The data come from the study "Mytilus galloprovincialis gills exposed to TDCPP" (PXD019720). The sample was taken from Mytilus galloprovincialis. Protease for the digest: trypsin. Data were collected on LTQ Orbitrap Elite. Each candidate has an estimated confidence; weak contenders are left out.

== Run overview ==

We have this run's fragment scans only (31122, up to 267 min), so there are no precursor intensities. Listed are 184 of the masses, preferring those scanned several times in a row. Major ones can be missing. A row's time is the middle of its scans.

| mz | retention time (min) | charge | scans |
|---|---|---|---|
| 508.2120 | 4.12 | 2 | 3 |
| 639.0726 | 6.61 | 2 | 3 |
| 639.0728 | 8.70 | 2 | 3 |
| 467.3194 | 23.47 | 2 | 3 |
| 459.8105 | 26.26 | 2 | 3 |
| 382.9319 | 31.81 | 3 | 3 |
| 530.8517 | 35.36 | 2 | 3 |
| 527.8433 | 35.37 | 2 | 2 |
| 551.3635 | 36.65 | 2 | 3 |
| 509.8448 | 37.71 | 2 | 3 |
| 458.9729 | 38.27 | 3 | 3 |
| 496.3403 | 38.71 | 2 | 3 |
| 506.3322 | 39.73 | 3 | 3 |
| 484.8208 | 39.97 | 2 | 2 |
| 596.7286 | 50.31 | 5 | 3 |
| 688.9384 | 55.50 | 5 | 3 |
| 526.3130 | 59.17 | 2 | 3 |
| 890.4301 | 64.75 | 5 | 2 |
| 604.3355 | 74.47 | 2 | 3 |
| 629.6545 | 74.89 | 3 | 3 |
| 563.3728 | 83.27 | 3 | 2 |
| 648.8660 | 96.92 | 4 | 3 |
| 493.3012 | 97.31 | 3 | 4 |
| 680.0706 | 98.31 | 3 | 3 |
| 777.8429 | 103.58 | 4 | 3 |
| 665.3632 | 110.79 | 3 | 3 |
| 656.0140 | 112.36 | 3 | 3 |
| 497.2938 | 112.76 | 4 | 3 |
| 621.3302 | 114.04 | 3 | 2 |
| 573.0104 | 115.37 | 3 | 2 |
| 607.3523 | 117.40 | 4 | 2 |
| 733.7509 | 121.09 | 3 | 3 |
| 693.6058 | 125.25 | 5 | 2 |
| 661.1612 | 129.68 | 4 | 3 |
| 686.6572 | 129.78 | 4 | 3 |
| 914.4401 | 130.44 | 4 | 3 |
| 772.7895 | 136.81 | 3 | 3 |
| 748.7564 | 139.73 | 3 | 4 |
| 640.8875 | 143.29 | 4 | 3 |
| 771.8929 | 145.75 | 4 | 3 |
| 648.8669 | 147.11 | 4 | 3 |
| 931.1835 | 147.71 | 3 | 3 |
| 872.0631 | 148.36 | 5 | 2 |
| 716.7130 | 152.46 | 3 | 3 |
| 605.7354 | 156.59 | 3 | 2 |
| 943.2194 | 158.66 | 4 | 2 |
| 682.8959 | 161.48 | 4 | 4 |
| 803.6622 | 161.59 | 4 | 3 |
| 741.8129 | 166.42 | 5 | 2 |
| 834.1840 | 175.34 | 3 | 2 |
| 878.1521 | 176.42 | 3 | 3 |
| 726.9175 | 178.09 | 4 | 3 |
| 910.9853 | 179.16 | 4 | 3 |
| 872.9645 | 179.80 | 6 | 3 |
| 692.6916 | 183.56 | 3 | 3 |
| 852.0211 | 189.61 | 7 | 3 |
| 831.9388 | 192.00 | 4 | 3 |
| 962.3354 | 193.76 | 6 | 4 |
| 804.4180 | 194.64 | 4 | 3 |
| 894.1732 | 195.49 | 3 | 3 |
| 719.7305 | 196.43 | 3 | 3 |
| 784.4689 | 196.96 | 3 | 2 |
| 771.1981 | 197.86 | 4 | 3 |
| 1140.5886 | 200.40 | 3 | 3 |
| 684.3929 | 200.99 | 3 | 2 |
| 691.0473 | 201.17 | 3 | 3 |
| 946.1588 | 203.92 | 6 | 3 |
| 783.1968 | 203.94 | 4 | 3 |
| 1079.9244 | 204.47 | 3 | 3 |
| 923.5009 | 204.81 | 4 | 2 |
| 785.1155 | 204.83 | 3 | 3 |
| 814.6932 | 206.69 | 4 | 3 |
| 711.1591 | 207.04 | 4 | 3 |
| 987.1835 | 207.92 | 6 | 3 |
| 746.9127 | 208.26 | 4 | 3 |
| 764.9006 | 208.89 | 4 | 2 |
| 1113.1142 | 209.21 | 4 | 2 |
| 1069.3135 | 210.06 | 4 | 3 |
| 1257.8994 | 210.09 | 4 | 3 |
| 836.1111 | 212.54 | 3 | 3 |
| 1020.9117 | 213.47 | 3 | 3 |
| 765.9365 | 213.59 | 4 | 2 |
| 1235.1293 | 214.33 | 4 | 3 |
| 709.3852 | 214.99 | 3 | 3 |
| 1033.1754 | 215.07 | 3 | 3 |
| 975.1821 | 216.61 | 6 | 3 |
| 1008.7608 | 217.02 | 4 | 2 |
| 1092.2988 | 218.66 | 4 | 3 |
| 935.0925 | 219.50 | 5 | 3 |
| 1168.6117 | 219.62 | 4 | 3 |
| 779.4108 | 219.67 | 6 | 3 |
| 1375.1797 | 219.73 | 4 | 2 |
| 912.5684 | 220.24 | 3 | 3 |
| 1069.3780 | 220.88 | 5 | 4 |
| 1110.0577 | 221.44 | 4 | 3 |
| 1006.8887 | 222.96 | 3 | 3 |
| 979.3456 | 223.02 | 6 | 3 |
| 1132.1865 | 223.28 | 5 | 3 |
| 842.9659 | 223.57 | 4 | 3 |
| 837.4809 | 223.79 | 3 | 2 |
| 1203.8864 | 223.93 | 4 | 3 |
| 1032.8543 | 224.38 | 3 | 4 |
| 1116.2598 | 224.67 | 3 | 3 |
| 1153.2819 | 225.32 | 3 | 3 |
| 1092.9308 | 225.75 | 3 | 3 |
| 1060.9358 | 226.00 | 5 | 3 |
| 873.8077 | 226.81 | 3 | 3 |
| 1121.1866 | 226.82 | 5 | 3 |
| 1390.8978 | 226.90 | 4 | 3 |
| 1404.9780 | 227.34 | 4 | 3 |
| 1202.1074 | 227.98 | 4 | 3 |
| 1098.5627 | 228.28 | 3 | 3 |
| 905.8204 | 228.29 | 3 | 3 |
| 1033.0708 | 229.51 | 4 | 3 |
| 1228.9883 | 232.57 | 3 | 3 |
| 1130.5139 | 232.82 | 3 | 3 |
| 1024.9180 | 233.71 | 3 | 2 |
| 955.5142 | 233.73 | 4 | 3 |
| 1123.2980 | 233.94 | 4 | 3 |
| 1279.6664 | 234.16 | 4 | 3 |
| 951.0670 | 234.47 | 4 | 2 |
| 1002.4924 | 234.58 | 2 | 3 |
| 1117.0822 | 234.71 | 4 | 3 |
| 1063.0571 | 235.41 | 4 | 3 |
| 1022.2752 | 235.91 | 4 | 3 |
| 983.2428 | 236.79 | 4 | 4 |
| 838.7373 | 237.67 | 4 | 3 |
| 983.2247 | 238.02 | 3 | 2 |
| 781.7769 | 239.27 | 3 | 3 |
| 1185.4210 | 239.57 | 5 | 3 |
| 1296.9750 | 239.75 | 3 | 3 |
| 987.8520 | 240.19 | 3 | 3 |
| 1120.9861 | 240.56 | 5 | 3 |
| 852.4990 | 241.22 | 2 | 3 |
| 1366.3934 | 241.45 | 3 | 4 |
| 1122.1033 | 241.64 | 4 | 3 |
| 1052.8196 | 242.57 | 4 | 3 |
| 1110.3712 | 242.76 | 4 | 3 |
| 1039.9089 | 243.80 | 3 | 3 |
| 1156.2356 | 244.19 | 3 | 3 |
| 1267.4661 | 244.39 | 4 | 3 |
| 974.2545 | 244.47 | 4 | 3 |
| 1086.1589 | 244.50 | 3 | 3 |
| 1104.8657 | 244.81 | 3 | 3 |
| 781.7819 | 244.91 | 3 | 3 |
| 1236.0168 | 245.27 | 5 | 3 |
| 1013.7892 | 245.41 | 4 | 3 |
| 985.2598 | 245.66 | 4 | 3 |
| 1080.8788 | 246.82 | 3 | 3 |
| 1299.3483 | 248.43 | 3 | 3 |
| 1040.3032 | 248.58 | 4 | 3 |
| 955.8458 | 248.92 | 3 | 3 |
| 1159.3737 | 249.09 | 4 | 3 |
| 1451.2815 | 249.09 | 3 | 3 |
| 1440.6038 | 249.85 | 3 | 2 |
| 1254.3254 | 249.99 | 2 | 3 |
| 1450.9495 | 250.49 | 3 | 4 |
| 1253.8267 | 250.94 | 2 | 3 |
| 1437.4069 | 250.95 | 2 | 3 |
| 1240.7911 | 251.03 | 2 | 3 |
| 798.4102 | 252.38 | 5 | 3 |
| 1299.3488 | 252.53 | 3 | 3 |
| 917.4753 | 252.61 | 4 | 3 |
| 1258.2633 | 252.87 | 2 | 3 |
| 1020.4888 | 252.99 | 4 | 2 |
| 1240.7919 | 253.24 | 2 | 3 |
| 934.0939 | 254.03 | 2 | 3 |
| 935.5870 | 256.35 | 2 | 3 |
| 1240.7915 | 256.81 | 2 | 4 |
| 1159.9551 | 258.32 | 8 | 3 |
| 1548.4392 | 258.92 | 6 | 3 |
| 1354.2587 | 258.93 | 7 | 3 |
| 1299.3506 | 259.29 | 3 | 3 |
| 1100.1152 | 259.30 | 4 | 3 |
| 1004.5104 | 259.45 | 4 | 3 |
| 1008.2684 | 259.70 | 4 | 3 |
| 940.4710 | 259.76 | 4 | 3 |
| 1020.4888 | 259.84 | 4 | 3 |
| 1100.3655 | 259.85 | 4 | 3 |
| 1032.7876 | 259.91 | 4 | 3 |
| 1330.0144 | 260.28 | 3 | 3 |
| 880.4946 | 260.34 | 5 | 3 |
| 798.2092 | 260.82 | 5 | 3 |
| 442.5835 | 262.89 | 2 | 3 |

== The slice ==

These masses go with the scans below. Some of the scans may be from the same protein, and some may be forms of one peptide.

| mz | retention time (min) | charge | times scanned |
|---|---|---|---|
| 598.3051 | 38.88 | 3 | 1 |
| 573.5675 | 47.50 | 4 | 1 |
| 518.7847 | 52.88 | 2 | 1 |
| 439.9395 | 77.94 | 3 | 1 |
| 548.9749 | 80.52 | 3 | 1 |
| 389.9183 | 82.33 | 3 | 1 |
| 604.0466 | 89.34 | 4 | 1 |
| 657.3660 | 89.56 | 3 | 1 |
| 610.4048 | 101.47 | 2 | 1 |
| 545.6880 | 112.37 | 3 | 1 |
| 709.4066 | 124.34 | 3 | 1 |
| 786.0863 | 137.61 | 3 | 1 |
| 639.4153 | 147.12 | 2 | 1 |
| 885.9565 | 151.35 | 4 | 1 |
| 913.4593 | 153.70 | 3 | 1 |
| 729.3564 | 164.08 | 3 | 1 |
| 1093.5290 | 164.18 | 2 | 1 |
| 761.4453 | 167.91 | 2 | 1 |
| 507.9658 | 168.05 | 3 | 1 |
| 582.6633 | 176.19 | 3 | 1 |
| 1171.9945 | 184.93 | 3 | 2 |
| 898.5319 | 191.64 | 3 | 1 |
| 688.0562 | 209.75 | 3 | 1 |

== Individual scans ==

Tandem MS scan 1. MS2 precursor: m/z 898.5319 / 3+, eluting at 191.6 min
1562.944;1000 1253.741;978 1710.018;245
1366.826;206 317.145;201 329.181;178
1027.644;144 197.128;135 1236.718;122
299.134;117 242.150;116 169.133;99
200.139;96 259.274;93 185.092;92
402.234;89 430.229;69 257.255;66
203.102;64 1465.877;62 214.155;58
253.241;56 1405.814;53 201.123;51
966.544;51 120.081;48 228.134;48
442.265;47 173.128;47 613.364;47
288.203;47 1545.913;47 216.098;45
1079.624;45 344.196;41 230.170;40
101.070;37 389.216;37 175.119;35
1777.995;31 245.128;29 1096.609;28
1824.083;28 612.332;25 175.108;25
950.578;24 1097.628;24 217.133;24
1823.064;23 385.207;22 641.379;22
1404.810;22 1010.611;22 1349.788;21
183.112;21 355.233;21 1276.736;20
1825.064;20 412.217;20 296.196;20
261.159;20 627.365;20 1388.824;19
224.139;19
ID: TTNIISIQLFPVIPEGK(+229.16)PVELR
Match confidence: 99%
Source protein: SCO-spondin (MGAL_10B040589, A0A8B6DPQ0)
Peak annotations: imm Q (101.070), imm F (120.081), internal PV-CO (169.133), internal IS-CO (173.128), a2+ (175.108), y1+ (175.119), internal IS-H2O (183.112), b2-H2O+ (185.092), internal PV (197.128), internal NI-CO (200.139), internal IS (201.123), b2+ (203.102), internal IQ-CO (214.155), internal TN (216.098), internal FP-CO (217.133), internal NI (228.134), cleaved tag (230.170), internal IQ (242.150), internal FP (245.128), internal LF (261.159), y2+ (288.203), b3-H2O+ (299.134), b3+ (317.145), internal TNI (329.181), internal FPV (344.196), internal IQL (355.233), internal QLF (389.216), a4+ (402.234), b4-H2O+ (412.217), b4+ (430.229), internal TNII (442.265), b6-H2O+ (612.332), y5+ (613.364), internal PEGK(+229.16) (641.379), y7-NH3+ (1010.611), y7+ (1027.644), y9-NH3+ (1236.718), y9+ (1253.741), y10-NH3+ (1349.788), y10+ (1366.826), y12-NH3+ (1545.913), y12+ (1562.944), y13+ (1710.018)

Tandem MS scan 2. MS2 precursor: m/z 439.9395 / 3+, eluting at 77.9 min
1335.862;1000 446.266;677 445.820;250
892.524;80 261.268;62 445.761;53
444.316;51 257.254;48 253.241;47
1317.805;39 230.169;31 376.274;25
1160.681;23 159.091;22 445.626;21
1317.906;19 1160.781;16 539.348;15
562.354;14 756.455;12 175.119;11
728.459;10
ID: (+229.16)-RLGAEWK(+229.16)
Match confidence: 90%
Source protein: Transcription factor SOX2 (SOX group B) (MGAL_10B094289, A0A8B6GVL8)
Peak annotations: imm W (159.091), cleaved tag (230.169), y1+ (376.274), b3-NH3+ (539.348), y2+ (562.354), a5+ (728.459), b5+ (756.455), parent+ (1317.805)

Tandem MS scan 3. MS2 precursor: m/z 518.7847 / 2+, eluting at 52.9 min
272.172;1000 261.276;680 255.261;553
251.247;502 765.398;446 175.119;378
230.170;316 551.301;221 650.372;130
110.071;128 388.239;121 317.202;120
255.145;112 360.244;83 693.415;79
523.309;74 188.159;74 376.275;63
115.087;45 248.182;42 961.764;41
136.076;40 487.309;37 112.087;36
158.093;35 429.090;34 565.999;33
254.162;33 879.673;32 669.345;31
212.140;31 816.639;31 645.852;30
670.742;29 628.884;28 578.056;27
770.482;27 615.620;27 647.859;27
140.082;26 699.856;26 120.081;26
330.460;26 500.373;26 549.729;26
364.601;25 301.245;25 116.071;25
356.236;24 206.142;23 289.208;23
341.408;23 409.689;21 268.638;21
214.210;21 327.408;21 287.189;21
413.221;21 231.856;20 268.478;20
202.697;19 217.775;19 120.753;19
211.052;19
ID: (+229.16)-SAYVDPR
Match confidence: 80%
Close rivals: other (20%)
Source protein: Uncharacterized protein (MGAL_10B030467, A0A8B6CKW7), if the peptide is right
Peak annotations: imm R-NH3 (112.087), imm Y (136.076), y1-NH3+ (158.093), y1+ (175.119), cleaved tag (230.170), y2-H2O+ (254.162), y2-NH3+ (255.145), y2+ (272.172), a1+ (289.208), b1+ (317.202), a2+ (360.244), b2+ (388.239), a3+ (523.309), b3+ (551.301), b4+ (650.372), b5+ (765.398)

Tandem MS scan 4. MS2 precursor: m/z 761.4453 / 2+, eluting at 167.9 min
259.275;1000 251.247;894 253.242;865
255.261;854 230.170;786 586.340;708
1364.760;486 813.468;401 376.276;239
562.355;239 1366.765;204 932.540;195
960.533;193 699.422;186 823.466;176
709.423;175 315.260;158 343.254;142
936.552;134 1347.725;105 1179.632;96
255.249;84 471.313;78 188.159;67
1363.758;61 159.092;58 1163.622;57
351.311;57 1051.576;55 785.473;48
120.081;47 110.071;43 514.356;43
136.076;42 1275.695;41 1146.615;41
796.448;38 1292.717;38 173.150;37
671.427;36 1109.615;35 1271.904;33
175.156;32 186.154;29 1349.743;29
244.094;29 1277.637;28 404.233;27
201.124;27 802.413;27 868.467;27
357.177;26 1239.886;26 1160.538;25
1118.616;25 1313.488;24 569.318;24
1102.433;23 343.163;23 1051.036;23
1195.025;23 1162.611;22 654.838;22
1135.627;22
ID: (+229.16)-LQDINFWK(+229.16)
Match confidence: 99%
Source protein: Tektin (MGAL_10B089700, A0A8B6FPY5)
Peak annotations: imm F (120.081), imm W (159.092), cleaved tag (230.170), a1+ (315.260), internal DIN (343.163), b1+ (343.254), internal QDI (357.177), y1+ (376.276), b2+ (471.313), y2+ (562.355), b3-NH3+ (569.318), b3+ (586.340), a4+ (671.427), b4+ (699.422), y3+ (709.423), a5+ (785.473), b5-NH3+ (796.448), b5+ (813.468), y4+ (823.466), a6+ (932.540), y5+ (936.552), b6+ (960.533), y6+ (1051.576), a7+ (1118.616), b7+ (1146.615), y7-NH3+ (1162.611), y7+ (1179.632)

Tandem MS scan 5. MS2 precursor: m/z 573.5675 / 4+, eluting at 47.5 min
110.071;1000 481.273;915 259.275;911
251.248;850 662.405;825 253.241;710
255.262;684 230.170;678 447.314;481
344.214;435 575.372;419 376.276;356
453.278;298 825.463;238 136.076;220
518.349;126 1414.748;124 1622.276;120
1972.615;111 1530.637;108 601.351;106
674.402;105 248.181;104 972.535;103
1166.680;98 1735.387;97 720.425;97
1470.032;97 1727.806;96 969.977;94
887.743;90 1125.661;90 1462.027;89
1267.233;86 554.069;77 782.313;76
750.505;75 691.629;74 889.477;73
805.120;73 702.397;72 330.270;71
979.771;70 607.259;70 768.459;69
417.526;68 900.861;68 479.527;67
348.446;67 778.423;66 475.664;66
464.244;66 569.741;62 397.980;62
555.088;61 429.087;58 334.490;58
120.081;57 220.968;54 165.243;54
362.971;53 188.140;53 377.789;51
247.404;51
ID: (+229.16)-NHHTDK(+229.16)QFYSGAAK(+229.16)
Match confidence: 99%
Source protein: Tektin (MGAL_10B089700, A0A8B6FPY5)
Peak annotations: imm H (110.071), imm F (120.081), imm Y (136.076), cleaved tag (230.170), b1+ (344.214), y1+ (376.276), y2+ (447.314), a2+ (453.278), b2-NH3+ (464.244), b2+ (481.273), y3+ (518.349), y4+ (575.372), internal DK(+229.16)Q (601.351), y5+ (662.405), internal TDK(+229.16)Q (702.397), y9-H2O++ (720.425), y10-NH3++ (778.423), y6+ (825.463), y7+ (972.535)

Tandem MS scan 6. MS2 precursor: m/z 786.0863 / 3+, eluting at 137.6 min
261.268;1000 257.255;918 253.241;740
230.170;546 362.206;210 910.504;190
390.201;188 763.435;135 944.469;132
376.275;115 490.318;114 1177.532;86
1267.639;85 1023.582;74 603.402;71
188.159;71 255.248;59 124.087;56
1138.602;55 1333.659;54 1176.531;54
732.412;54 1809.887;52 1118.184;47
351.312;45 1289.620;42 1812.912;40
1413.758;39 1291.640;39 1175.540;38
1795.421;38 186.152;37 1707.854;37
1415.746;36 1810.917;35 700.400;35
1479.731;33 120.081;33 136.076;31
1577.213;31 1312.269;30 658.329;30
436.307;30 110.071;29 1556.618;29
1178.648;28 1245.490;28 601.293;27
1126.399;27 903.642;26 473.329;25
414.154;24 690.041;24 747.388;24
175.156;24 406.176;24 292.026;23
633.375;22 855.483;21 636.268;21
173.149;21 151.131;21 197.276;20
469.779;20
ID: (+229.16)-C(+57.02)PNMK(+229.16)EDIFC(+57.02)LNK(+229.16)
Match confidence: 99%
Source protein: SCO-spondin (MGAL_10B040589, A0A8B6DPQ0)
Peak annotations: imm F (120.081), cleaved tag (230.170), a1+ (362.206), y1+ (376.275), b1+ (390.201), y2+ (490.318), b3+ (601.293), y3+ (603.402), b7-H2O++ (658.329), internal PNMK(+229.16) (700.400), y4+ (763.435), y5+ (910.504), internal PNMK(+229.16)ED (944.469), y6+ (1023.582), y7+ (1138.602), y8+ (1267.639), b7+ (1333.659)

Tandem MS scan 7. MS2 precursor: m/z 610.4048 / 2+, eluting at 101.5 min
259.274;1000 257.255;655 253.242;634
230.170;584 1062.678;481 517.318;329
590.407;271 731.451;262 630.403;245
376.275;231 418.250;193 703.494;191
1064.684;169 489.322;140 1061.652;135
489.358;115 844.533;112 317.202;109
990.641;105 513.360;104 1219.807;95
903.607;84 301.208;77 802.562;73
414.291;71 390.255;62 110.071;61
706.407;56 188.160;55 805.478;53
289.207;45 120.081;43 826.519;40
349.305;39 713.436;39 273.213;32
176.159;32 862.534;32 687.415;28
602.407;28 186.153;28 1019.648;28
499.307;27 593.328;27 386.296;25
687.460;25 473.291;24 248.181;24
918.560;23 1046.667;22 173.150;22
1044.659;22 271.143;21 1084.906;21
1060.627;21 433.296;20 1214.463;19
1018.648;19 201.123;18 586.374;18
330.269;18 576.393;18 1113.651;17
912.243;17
ID: (+229.16)-STVITIK(+229.16)
Match confidence: 90%
Source protein: SCO-spondin (MGAL_10B040589, A0A8B6DPQ0)
Peak annotations: cleaved tag (230.170), a1+ (289.207), b1+ (317.202), y1+ (376.275), a2+ (390.255), b2+ (418.250), a3+ (489.322), y2+ (489.358), b3-H2O+ (499.307), b3+ (517.318), y3+ (590.407), a4+ (602.407), b4+ (630.403), y4+ (703.494), b5-H2O+ (713.436), b5+ (731.451), y5+ (802.562), b6-H2O+ (826.519), b6+ (844.533), y6+ (903.607), parent+ (1219.807)
Further peaks fit a co-eluting peptide: (+229.16)-AIVIC(+57.02)GK(+229.16)/2 at m/z 609.89, with b2+ (414.291), y2+ (433.296), b3+ (513.360), y3+ (593.328), y4+ (706.407), y5+ (805.478), y6+ (918.560)

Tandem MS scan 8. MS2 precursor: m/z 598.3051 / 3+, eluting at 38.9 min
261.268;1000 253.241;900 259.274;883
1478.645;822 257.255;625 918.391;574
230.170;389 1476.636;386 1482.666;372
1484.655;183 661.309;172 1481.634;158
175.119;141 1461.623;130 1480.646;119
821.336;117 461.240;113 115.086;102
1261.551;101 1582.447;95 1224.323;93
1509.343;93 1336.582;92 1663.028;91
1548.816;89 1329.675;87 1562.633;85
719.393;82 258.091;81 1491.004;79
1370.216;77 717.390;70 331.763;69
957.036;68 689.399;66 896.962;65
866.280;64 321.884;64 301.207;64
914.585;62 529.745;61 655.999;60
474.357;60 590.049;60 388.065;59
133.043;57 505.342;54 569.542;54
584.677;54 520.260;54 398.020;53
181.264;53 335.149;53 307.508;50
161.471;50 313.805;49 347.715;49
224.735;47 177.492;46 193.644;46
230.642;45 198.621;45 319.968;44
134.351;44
ID: (+229.16)-AC(+57.02)GK(+229.16)PC(+57.02)PQTC(+57.02)R
Match confidence: 90%
Source protein: SCO-spondin (MGAL_10B040589, A0A8B6DPQ0)
Peak annotations: imm C(cam) (133.043), y1+ (175.119), cleaved tag (230.170), b1+ (301.207), y2+ (335.149), b2+ (461.240), y5+ (661.309), y6+ (821.336), y7+ (918.391)

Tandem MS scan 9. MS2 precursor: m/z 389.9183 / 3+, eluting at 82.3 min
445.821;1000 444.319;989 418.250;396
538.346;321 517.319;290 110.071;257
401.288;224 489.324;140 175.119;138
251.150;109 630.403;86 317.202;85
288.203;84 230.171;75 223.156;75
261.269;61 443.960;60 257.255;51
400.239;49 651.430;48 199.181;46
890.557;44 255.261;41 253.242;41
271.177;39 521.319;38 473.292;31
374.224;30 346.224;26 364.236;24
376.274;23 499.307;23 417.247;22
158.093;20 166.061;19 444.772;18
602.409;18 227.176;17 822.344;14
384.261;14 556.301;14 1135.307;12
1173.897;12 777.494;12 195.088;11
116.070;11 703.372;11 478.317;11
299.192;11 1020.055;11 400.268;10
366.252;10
ID: (+229.16)-STVIHLIR
Match confidence: 99%
Source protein: SCO-spondin (MGAL_10B040589, A0A8B6DPQ0)
Peak annotations: imm H (110.071), y1-NH3+ (158.093), y1+ (175.119), internal LI-CO (199.181), internal IH-CO (223.156), internal LI (227.176), cleaved tag (230.171), internal IH (251.150), y2-NH3+ (271.177), y2+ (288.203), b1+ (317.202), internal IHL (364.236), y3-NH3+ (384.261), b2-H2O+ (400.239), y3+ (401.288), b2+ (418.250), a3+ (489.324), b3-H2O+ (499.307), b3+ (517.319), y4-NH3+ (521.319), y4+ (538.346), a4+ (602.409), b4+ (630.403), y5+ (651.430)

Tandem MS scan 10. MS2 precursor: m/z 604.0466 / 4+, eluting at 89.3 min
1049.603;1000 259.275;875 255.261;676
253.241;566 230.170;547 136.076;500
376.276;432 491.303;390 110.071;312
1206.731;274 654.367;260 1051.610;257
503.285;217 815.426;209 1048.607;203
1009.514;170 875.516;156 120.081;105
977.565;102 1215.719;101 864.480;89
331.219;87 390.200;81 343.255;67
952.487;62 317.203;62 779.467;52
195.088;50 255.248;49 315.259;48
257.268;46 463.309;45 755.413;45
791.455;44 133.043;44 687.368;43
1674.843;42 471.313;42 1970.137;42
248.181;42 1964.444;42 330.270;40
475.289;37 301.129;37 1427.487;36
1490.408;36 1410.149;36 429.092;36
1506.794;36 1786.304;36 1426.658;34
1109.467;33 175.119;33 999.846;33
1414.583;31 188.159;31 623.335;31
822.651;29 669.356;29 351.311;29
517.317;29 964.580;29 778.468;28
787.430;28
ID: (+229.16)-C(+57.02)LPSQHGHYFDSTYDK(+229.16)
Match confidence: 99%
Source protein: Uncharacterized protein (MGAL_10B030467, A0A8B6CKW7)
Peak annotations: imm H (110.071), imm F (120.081), imm C(cam) (133.043), imm Y (136.076), cleaved tag (230.170), y1+ (376.276), b1+ (390.200), a2+ (475.289), y2+ (491.303), b2+ (503.285), y3+ (654.367), b4-H2O+ (669.356), b4+ (687.368), y4+ (755.413), a5+ (787.430), b5+ (815.426), b6+ (952.487), b7+ (1009.514)

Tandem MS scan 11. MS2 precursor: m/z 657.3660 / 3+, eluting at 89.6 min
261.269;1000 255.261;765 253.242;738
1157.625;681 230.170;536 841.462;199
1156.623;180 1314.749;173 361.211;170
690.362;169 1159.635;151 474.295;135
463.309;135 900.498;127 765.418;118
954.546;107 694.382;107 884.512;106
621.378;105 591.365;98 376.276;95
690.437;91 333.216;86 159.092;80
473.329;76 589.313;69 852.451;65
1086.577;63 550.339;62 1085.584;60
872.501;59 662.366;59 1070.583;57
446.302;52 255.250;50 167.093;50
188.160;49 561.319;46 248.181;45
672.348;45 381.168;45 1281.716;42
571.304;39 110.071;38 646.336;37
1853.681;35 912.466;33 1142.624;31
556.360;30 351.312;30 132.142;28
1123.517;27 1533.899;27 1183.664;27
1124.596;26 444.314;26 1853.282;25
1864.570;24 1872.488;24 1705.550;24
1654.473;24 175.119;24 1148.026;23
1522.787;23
ID: (+229.16)-GTGGSTPLWH(+57.02)VQSK(+229.16)
Match confidence: 90%
Source protein: SCO-spondin (MGAL_10B040589, A0A8B6DPQ0)
Peak annotations: imm H (110.071), imm W (159.092), cleaved tag (230.170), y1+ (376.276), y2+ (463.309), a5+ (561.319), b5-H2O+ (571.304), b5+ (589.313), y3+ (591.365), a6+ (662.366), b6-H2O+ (672.348), b6+ (690.362), y4+ (690.437), a8+ (872.501), y5+ (884.512), b8+ (900.498), y6+ (1070.583), b9+ (1086.577), y7+ (1183.664)

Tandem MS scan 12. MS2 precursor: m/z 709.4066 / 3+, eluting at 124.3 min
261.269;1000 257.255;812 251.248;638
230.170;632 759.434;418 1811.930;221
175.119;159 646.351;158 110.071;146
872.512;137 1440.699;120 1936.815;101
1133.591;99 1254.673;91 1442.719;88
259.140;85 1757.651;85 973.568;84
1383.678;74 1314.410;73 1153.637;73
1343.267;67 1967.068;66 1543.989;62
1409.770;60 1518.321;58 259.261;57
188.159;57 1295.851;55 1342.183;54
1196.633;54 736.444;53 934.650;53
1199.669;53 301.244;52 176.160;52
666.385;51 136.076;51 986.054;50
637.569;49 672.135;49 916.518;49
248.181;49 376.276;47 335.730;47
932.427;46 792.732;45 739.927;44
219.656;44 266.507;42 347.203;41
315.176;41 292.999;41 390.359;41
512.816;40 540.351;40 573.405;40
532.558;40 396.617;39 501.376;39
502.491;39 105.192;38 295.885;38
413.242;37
ID: (+229.16)-VK(+229.16)GSYC(+57.02)TILGIEATR
Match confidence: 99%
Source protein: Mannose-1-phosphate guanylyltransferase (MGAL_10B027712, A0A8B6DB59)
Peak annotations: imm Y (136.076), y1+ (175.119), cleaved tag (230.170), y2-NH3+ (259.140), a1+ (301.244), y3+ (347.203), y6+ (646.351), y7+ (759.434), y8+ (872.512), y9+ (973.568), y10+ (1133.591), b6+ (1153.637), b7+ (1254.673), y12+ (1383.678), y13+ (1440.699)

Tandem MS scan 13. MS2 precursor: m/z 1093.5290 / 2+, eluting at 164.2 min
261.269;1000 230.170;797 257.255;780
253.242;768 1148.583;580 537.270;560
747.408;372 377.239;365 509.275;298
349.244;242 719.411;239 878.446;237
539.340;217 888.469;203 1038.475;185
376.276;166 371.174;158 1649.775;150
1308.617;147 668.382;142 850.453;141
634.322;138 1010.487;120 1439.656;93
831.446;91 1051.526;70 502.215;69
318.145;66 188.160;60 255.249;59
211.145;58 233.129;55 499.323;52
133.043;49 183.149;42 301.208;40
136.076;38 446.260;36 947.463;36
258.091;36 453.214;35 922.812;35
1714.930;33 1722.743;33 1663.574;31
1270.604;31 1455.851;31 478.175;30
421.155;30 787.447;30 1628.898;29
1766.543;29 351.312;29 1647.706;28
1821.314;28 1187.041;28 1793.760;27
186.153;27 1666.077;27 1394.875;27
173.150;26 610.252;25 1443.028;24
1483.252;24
ID: (+229.16)-FC(+57.02)PIMC(+57.02)PYGYEYK(+229.16)
Match confidence: 99%
Source protein: SCO-spondin (MGAL_10B040589, A0A8B6DPQ0)
Peak annotations: imm C(cam) (133.043), imm Y (136.076), internal PI-CO (183.149), internal PI (211.145), cleaved tag (230.170), internal C(+57.02)P (258.091), internal PYG (318.145), a1+ (349.244), internal C(+57.02)PI (371.174), y1+ (376.276), b1+ (377.239), internal C(+57.02)PY (421.155), internal C(+57.02)PYG (478.175), internal C(+57.02)PIM (502.215), a2+ (509.275), b2+ (537.270), y2+ (539.340), internal PYGYE (610.252), b3+ (634.322), y3+ (668.382), a4+ (719.411), b4+ (747.408), y4+ (831.446), a5+ (850.453), b5+ (878.446), y5+ (888.469), a6+ (1010.487), b6+ (1038.475), y6+ (1051.526), y7+ (1148.583), y8+ (1308.617), y9+ (1439.656)

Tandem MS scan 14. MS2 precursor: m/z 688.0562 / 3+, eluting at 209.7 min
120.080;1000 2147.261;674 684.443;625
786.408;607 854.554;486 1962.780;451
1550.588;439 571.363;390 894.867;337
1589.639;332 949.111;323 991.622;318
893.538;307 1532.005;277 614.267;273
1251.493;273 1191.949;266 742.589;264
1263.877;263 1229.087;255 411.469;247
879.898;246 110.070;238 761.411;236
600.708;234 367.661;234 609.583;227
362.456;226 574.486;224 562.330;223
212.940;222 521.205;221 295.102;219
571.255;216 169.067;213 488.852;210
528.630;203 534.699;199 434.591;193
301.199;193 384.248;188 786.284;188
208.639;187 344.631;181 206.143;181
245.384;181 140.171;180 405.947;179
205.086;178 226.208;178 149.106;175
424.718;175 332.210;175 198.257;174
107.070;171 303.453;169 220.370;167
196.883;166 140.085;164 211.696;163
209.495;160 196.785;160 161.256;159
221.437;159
ID: (+229.16)-EVILIGFFQPNDALTR
Match confidence: 90%
Source protein: Mannose-1-phosphate guanylyltransferase (MGAL_10B027712, A0A8B6DB59)
Peak annotations: imm F (120.080), b3+ (571.363), b4+ (684.443), y7+ (786.408), b6+ (854.554)

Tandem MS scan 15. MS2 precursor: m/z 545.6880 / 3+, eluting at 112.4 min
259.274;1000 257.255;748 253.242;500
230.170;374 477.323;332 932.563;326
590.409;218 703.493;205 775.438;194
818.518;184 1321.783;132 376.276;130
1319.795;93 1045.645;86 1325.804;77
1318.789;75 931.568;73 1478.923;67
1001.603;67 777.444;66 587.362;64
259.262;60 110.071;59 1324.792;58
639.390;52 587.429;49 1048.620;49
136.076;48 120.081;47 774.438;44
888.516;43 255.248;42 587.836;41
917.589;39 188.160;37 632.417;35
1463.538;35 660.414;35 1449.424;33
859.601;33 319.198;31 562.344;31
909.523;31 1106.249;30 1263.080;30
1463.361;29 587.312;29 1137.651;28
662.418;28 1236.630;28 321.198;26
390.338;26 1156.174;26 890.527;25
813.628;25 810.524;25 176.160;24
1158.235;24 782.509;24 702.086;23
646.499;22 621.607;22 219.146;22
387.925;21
ID: (+229.16)-K(+229.16)MVDIITK(+229.16)
Match confidence: 99%
Source protein: Small ribosomal subunit protein eS1 (MGAL_10B057105, A0A8B6CX88)
Peak annotations: cleaved tag (230.170), y1+ (376.276), y2+ (477.323), b1+ (587.429), y3+ (590.409), y4+ (703.493), y5+ (818.518), y6+ (917.589), b4+ (932.563), b5+ (1045.645), y7+ (1048.620)

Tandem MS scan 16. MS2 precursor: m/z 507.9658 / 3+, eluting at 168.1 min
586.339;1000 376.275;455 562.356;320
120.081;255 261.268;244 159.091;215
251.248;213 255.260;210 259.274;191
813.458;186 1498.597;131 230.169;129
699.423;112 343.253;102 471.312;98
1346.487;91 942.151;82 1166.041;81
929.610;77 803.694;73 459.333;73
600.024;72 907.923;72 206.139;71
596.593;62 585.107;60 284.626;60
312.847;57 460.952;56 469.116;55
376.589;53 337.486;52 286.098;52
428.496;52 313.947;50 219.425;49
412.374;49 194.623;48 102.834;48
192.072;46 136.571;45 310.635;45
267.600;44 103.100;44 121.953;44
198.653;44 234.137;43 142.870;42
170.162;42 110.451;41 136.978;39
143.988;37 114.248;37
The same neutral mass as scan 4, at another charge and at about the same time. Recurring here: scan 4's b1+, b2+, b3+, b4+, b5+, y1+ and y2+.
ID: (+229.16)-LQDINFWK(+229.16)
Match confidence: 99%
Source protein: Tektin (MGAL_10B089700, A0A8B6FPY5)
Peak annotations: imm F (120.081), imm W (159.091), cleaved tag (230.169), b1+ (343.253), y1+ (376.275), b2+ (471.312), y2+ (562.356), b3+ (586.339), b4+ (699.423), b5+ (813.458)

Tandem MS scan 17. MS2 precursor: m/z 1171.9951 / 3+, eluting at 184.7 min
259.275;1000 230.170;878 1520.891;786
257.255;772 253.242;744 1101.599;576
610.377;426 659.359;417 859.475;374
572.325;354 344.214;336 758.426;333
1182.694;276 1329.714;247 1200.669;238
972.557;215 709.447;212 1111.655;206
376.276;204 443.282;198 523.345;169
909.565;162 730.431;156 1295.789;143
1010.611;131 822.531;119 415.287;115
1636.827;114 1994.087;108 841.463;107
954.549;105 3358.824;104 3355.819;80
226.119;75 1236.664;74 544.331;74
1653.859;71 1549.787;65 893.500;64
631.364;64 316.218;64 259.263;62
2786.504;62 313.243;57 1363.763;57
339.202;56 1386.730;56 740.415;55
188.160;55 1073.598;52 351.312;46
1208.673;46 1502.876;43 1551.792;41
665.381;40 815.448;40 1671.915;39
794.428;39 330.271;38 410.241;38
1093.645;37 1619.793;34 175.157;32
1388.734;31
ID: (+229.16)-NVESVTLEVEGYSK(+229.16)PQLATTSLVSFK(+229.16)
Match confidence: 99%
Source protein: SCO-spondin (MGAL_10B040589, A0A8B6DPQ0)
Peak annotations: internal PQ (226.119), cleaved tag (230.170), a1+ (316.218), internal PQL (339.202), b1+ (344.214), y1+ (376.276), internal PQLA (410.241), a2+ (415.287), b2+ (443.282), y2+ (523.345), a3+ (544.331), b3+ (572.325), y3+ (610.377), a4+ (631.364), b4+ (659.359), internal GYSK(+229.16) (665.381), y4+ (709.447), a5+ (730.431), b5-H2O+ (740.415), b5+ (758.426), y5+ (822.531), b6-H2O+ (841.463), b6+ (859.475), y6+ (909.565), b7-H2O+ (954.549), b7+ (972.557), y7+ (1010.611), y8-H2O+ (1093.645), b8+ (1101.599), y8+ (1111.655), y9+ (1182.694), b9+ (1200.669), y10+ (1295.789), b10+ (1329.714), b11+ (1386.730), y12-H2O+ (1502.876), y12+ (1520.891), b12+ (1549.787), b13-NH3+ (1619.793), b13+ (1636.827), b14+ (1994.087)

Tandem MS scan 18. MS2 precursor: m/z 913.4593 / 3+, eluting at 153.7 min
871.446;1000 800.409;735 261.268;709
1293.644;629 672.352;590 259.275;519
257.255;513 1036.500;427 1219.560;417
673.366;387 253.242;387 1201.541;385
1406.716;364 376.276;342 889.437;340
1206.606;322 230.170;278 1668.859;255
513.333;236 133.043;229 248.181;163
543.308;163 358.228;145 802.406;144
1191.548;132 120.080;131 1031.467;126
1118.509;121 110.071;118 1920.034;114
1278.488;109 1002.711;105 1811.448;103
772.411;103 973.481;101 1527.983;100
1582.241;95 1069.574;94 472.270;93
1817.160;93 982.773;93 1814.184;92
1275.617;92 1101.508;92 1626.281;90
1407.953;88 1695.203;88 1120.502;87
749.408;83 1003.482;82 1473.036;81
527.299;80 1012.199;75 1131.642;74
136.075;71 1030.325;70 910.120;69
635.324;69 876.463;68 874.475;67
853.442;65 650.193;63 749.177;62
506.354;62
ID: (+229.16)-QNAEQAC(+57.02)STILSGIFSEC(+57.02)HK(+229.16)
Match confidence: 99%
Source protein: SCO-spondin (MGAL_10B040589, A0A8B6DPQ0)
Peak annotations: imm H (110.071), imm F (120.080), imm C(cam) (133.043), cleaved tag (230.170), b1+ (358.228), y1+ (376.276), b2+ (472.270), y2+ (513.333), b3+ (543.308), b4+ (672.352), y3+ (673.366), a5+ (772.411), b5+ (800.409), y4+ (802.406), b6-H2O+ (853.442), b6+ (871.446), y5+ (889.437), a7+ (1003.482), b7+ (1031.467), y6+ (1036.500), b8+ (1118.509), b9-H2O+ (1201.541), y8+ (1206.606), b9+ (1219.560), y9+ (1293.644), y10+ (1406.716)

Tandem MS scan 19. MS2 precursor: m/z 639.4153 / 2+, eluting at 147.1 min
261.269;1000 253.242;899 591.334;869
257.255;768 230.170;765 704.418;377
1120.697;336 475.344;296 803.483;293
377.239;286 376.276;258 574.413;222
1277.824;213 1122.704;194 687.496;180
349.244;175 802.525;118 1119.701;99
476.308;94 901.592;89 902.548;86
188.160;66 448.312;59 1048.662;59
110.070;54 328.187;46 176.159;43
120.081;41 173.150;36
ID: (+229.16)-FVDIVVK(+229.16)
Match confidence: 99%
Source protein: SCO-spondin (MGAL_10B040589, A0A8B6DPQ0)
Peak annotations: imm F (120.081), cleaved tag (230.170), internal VDI (328.187), a1+ (349.244), y1+ (376.276), b1+ (377.239), a2+ (448.312), y2+ (475.344), b2+ (476.308), y3+ (574.413), b3+ (591.334), y4+ (687.496), b4+ (704.418), y5+ (802.525), b5+ (803.483), y6+ (901.592), b6+ (902.548), parent+ (1277.824)

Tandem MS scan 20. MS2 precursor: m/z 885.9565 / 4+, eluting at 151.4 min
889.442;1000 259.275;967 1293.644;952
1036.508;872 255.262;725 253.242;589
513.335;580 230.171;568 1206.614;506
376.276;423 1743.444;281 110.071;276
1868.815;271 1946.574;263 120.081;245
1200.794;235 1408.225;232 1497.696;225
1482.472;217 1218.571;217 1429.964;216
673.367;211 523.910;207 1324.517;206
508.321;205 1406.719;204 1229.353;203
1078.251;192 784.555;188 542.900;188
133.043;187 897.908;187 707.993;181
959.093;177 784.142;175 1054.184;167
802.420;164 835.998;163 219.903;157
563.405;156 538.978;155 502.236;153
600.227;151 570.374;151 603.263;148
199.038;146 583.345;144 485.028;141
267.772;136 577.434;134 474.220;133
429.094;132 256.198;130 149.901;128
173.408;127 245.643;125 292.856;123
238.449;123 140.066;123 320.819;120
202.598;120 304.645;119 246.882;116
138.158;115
Against scan 18, this peptide measures about 802.44 Da heavier. Shared peaks include that scan's y1+, y2+, y3+, y5+, y6+, y8+ and y9+.
ID: (+229.16)-TTQDK(+229.16)QNAEQAC(+57.02)STILSGIFSEC(+57.02)HK(+229.16)
Match confidence: 90%
Source protein: SCO-spondin (MGAL_10B040589, A0A8B6DPQ0)
Peak annotations: imm H (110.071), imm F (120.081), imm C(cam) (133.043), cleaved tag (230.171), y1+ (376.276), y2+ (513.335), y3+ (673.367), y5+ (889.442), y6+ (1036.508), y8+ (1206.614), y9+ (1293.644)

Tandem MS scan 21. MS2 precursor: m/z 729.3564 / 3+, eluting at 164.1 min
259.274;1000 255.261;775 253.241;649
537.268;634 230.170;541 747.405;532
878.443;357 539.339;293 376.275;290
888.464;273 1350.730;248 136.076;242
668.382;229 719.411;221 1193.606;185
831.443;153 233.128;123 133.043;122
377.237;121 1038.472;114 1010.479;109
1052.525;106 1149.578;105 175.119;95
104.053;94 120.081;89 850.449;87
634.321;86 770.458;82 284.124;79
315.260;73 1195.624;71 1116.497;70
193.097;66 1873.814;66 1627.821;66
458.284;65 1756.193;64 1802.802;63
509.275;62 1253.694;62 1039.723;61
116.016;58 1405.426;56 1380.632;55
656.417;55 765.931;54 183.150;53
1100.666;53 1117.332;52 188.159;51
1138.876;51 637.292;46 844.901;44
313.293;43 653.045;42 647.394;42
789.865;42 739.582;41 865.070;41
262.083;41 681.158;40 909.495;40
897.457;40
Same neutral mass as scan 13, at another charge and at about the same time. Recurring here: that scan's b4+, b5+, b6+, y1+, y2+, y3+, y4+ and y5+.
ID: (+229.16)-FC(+57.02)PIMC(+57.02)PYGYEYK(+229.16)
Match confidence: 99%
Source protein: SCO-spondin (MGAL_10B040589, A0A8B6DPQ0)
Peak annotations: imm M (104.053), imm F (120.081), imm C(cam) (133.043), imm Y (136.076), cleaved tag (230.170), y1+ (376.275), b1+ (377.237), a2+ (509.275), b2+ (537.268), y2+ (539.339), b3+ (634.321), y3+ (668.382), a4+ (719.411), b4+ (747.405), y4+ (831.443), a5+ (850.449), b5+ (878.443), y5+ (888.464), a6+ (1010.479), b6+ (1038.472)

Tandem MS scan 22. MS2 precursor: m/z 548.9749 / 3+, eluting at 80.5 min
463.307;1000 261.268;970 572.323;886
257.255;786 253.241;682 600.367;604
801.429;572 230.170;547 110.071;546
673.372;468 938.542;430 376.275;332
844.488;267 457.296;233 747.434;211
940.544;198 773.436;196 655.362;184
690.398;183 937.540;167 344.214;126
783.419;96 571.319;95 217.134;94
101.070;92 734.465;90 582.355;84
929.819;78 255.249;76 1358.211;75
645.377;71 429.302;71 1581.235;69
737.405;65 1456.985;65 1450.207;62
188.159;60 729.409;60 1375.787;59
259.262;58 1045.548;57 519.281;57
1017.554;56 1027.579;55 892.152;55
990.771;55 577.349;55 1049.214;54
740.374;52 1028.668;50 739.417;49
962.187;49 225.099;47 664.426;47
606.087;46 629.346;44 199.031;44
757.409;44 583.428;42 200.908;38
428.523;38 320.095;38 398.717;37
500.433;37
ID: (+229.16)-NIDTQPFHSK(+229.16)
Match confidence: 99%
Source protein: SCO-spondin (MGAL_10B040589, A0A8B6DPQ0)
Peak annotations: imm Q (101.070), imm H (110.071), internal HS (225.099), cleaved tag (230.170), b1+ (344.214), y1+ (376.275), a2+ (429.302), b2+ (457.296), y2+ (463.307), b3+ (572.323), y3-H2O+ (582.355), y3+ (600.367), a4+ (645.377), b4-H2O+ (655.362), b4+ (673.372), y4+ (747.434), a5+ (773.436), b5-H2O+ (783.419), b5+ (801.429), y5+ (844.488), a7+ (1017.554), b7+ (1045.548)

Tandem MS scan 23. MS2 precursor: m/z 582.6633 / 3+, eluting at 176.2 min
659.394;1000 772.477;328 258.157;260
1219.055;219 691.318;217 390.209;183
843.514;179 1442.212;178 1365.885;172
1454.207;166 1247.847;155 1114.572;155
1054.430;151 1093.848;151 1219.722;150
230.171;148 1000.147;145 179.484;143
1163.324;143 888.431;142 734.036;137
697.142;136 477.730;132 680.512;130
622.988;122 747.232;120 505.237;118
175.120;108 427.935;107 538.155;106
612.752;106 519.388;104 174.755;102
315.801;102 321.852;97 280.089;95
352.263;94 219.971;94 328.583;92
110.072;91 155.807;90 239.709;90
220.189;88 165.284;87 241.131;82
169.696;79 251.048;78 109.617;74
ID: (+229.16)-ATSLGIAVLWDGGTR
Match confidence: 99%
Source protein: SCO-spondin (MGAL_10B040589, A0A8B6DPQ0)
Peak annotations: y1+ (175.120), cleaved tag (230.171), y2-H2O+ (258.157), y4+ (390.209), y5+ (505.237), b5+ (659.394), y6+ (691.318), b6+ (772.477), b7+ (843.514)

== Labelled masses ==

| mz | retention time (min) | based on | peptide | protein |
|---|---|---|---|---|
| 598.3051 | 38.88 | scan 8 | (+229.16)-AC(+57.02)GK(+229.16)PC(+57.02)PQTC(+57.02)R | SCO-spondin (A0A8B6DPQ0) |
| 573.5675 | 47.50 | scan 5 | (+229.16)-NHHTDK(+229.16)QFYSGAAK(+229.16) | Tektin (A0A8B6FPY5) |
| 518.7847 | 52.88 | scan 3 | (+229.16)-SAYVDPR (uncertain) | Uncharacterized protein (A0A8B6CKW7), if the peptide is right |
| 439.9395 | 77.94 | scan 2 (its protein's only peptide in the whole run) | (+229.16)-RLGAEWK(+229.16) | Transcription factor SOX2 (SOX group B) (A0A8B6GVL8) (rests on one peptide) |
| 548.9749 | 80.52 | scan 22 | (+229.16)-NIDTQPFHSK(+229.16) | SCO-spondin (A0A8B6DPQ0) |
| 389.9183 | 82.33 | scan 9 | (+229.16)-STVIHLIR | SCO-spondin (A0A8B6DPQ0) |
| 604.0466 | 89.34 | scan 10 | (+229.16)-C(+57.02)LPSQHGHYFDSTYDK(+229.16) | Uncharacterized protein (A0A8B6CKW7) |
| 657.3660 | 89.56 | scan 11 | (+229.16)-GTGGSTPLWH(+57.02)VQSK(+229.16) | SCO-spondin (A0A8B6DPQ0) |
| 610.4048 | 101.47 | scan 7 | (+229.16)-STVITIK(+229.16) | SCO-spondin (A0A8B6DPQ0) |
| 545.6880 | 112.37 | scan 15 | (+229.16)-K(+229.16)MVDIITK(+229.16) | Small ribosomal subunit protein eS1 (A0A8B6CX88) |
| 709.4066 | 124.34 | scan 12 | (+229.16)-VK(+229.16)GSYC(+57.02)TILGIEATR | Mannose-1-phosphate guanylyltransferase (A0A8B6DB59) |
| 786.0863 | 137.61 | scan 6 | (+229.16)-C(+57.02)PNMK(+229.16)EDIFC(+57.02)LNK(+229.16) | SCO-spondin (A0A8B6DPQ0) |
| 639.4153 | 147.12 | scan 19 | (+229.16)-FVDIVVK(+229.16) | SCO-spondin (A0A8B6DPQ0) |
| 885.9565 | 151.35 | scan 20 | (+229.16)-TTQDK(+229.16)QNAEQAC(+57.02)STILSGIFSEC(+57.02)HK(+229.16) | SCO-spondin (A0A8B6DPQ0) |
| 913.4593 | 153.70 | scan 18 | (+229.16)-QNAEQAC(+57.02)STILSGIFSEC(+57.02)HK(+229.16) | SCO-spondin (A0A8B6DPQ0) |
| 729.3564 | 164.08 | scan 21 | (+229.16)-FC(+57.02)PIMC(+57.02)PYGYEYK(+229.16) | SCO-spondin (A0A8B6DPQ0) |
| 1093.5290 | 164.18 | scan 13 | (+229.16)-FC(+57.02)PIMC(+57.02)PYGYEYK(+229.16) | SCO-spondin (A0A8B6DPQ0) |
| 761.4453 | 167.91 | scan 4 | (+229.16)-LQDINFWK(+229.16) | Tektin (A0A8B6FPY5) |
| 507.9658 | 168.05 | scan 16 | (+229.16)-LQDINFWK(+229.16) | Tektin (A0A8B6FPY5) |
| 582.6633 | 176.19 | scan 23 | (+229.16)-ATSLGIAVLWDGGTR | SCO-spondin (A0A8B6DPQ0) |
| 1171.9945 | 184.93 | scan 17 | (+229.16)-NVESVTLEVEGYSK(+229.16)PQLATTSLVSFK(+229.16) | SCO-spondin (A0A8B6DPQ0) |
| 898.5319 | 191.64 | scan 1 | TTNIISIQLFPVIPEGK(+229.16)PVELR | SCO-spondin (A0A8B6DPQ0) |
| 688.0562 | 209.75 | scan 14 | (+229.16)-EVILIGFFQPNDALTR | Mannose-1-phosphate guanylyltransferase (A0A8B6DB59) |

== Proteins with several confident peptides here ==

- Scans 1, 6, 7, 8, 9, 11, 13, 17, 18, 19, 20, 21, 22 and 23: 13 peptides of SCO-spondin (MGAL_10B040589, A0A8B6DPQ0). These scans cover residues 261-274, 421-445, 649-661, 695-704, 1144-1158, 1192-1206, 1358-1381, 2368-2393, 2730-2751 and 3700-3706 of its 4032 residues.
- Scans 4, 5 and 16: 2 peptides of Tektin (MGAL_10B089700, A0A8B6FPY5). These scans cover residues 109-116 and 235-248 of its 449 residues.
- Scans 12 and 14: 2 peptides of Mannose-1-phosphate guanylyltransferase (MGAL_10B027712, A0A8B6DB59). These scans cover residues 472-487 and 554-568 of its 851 residues.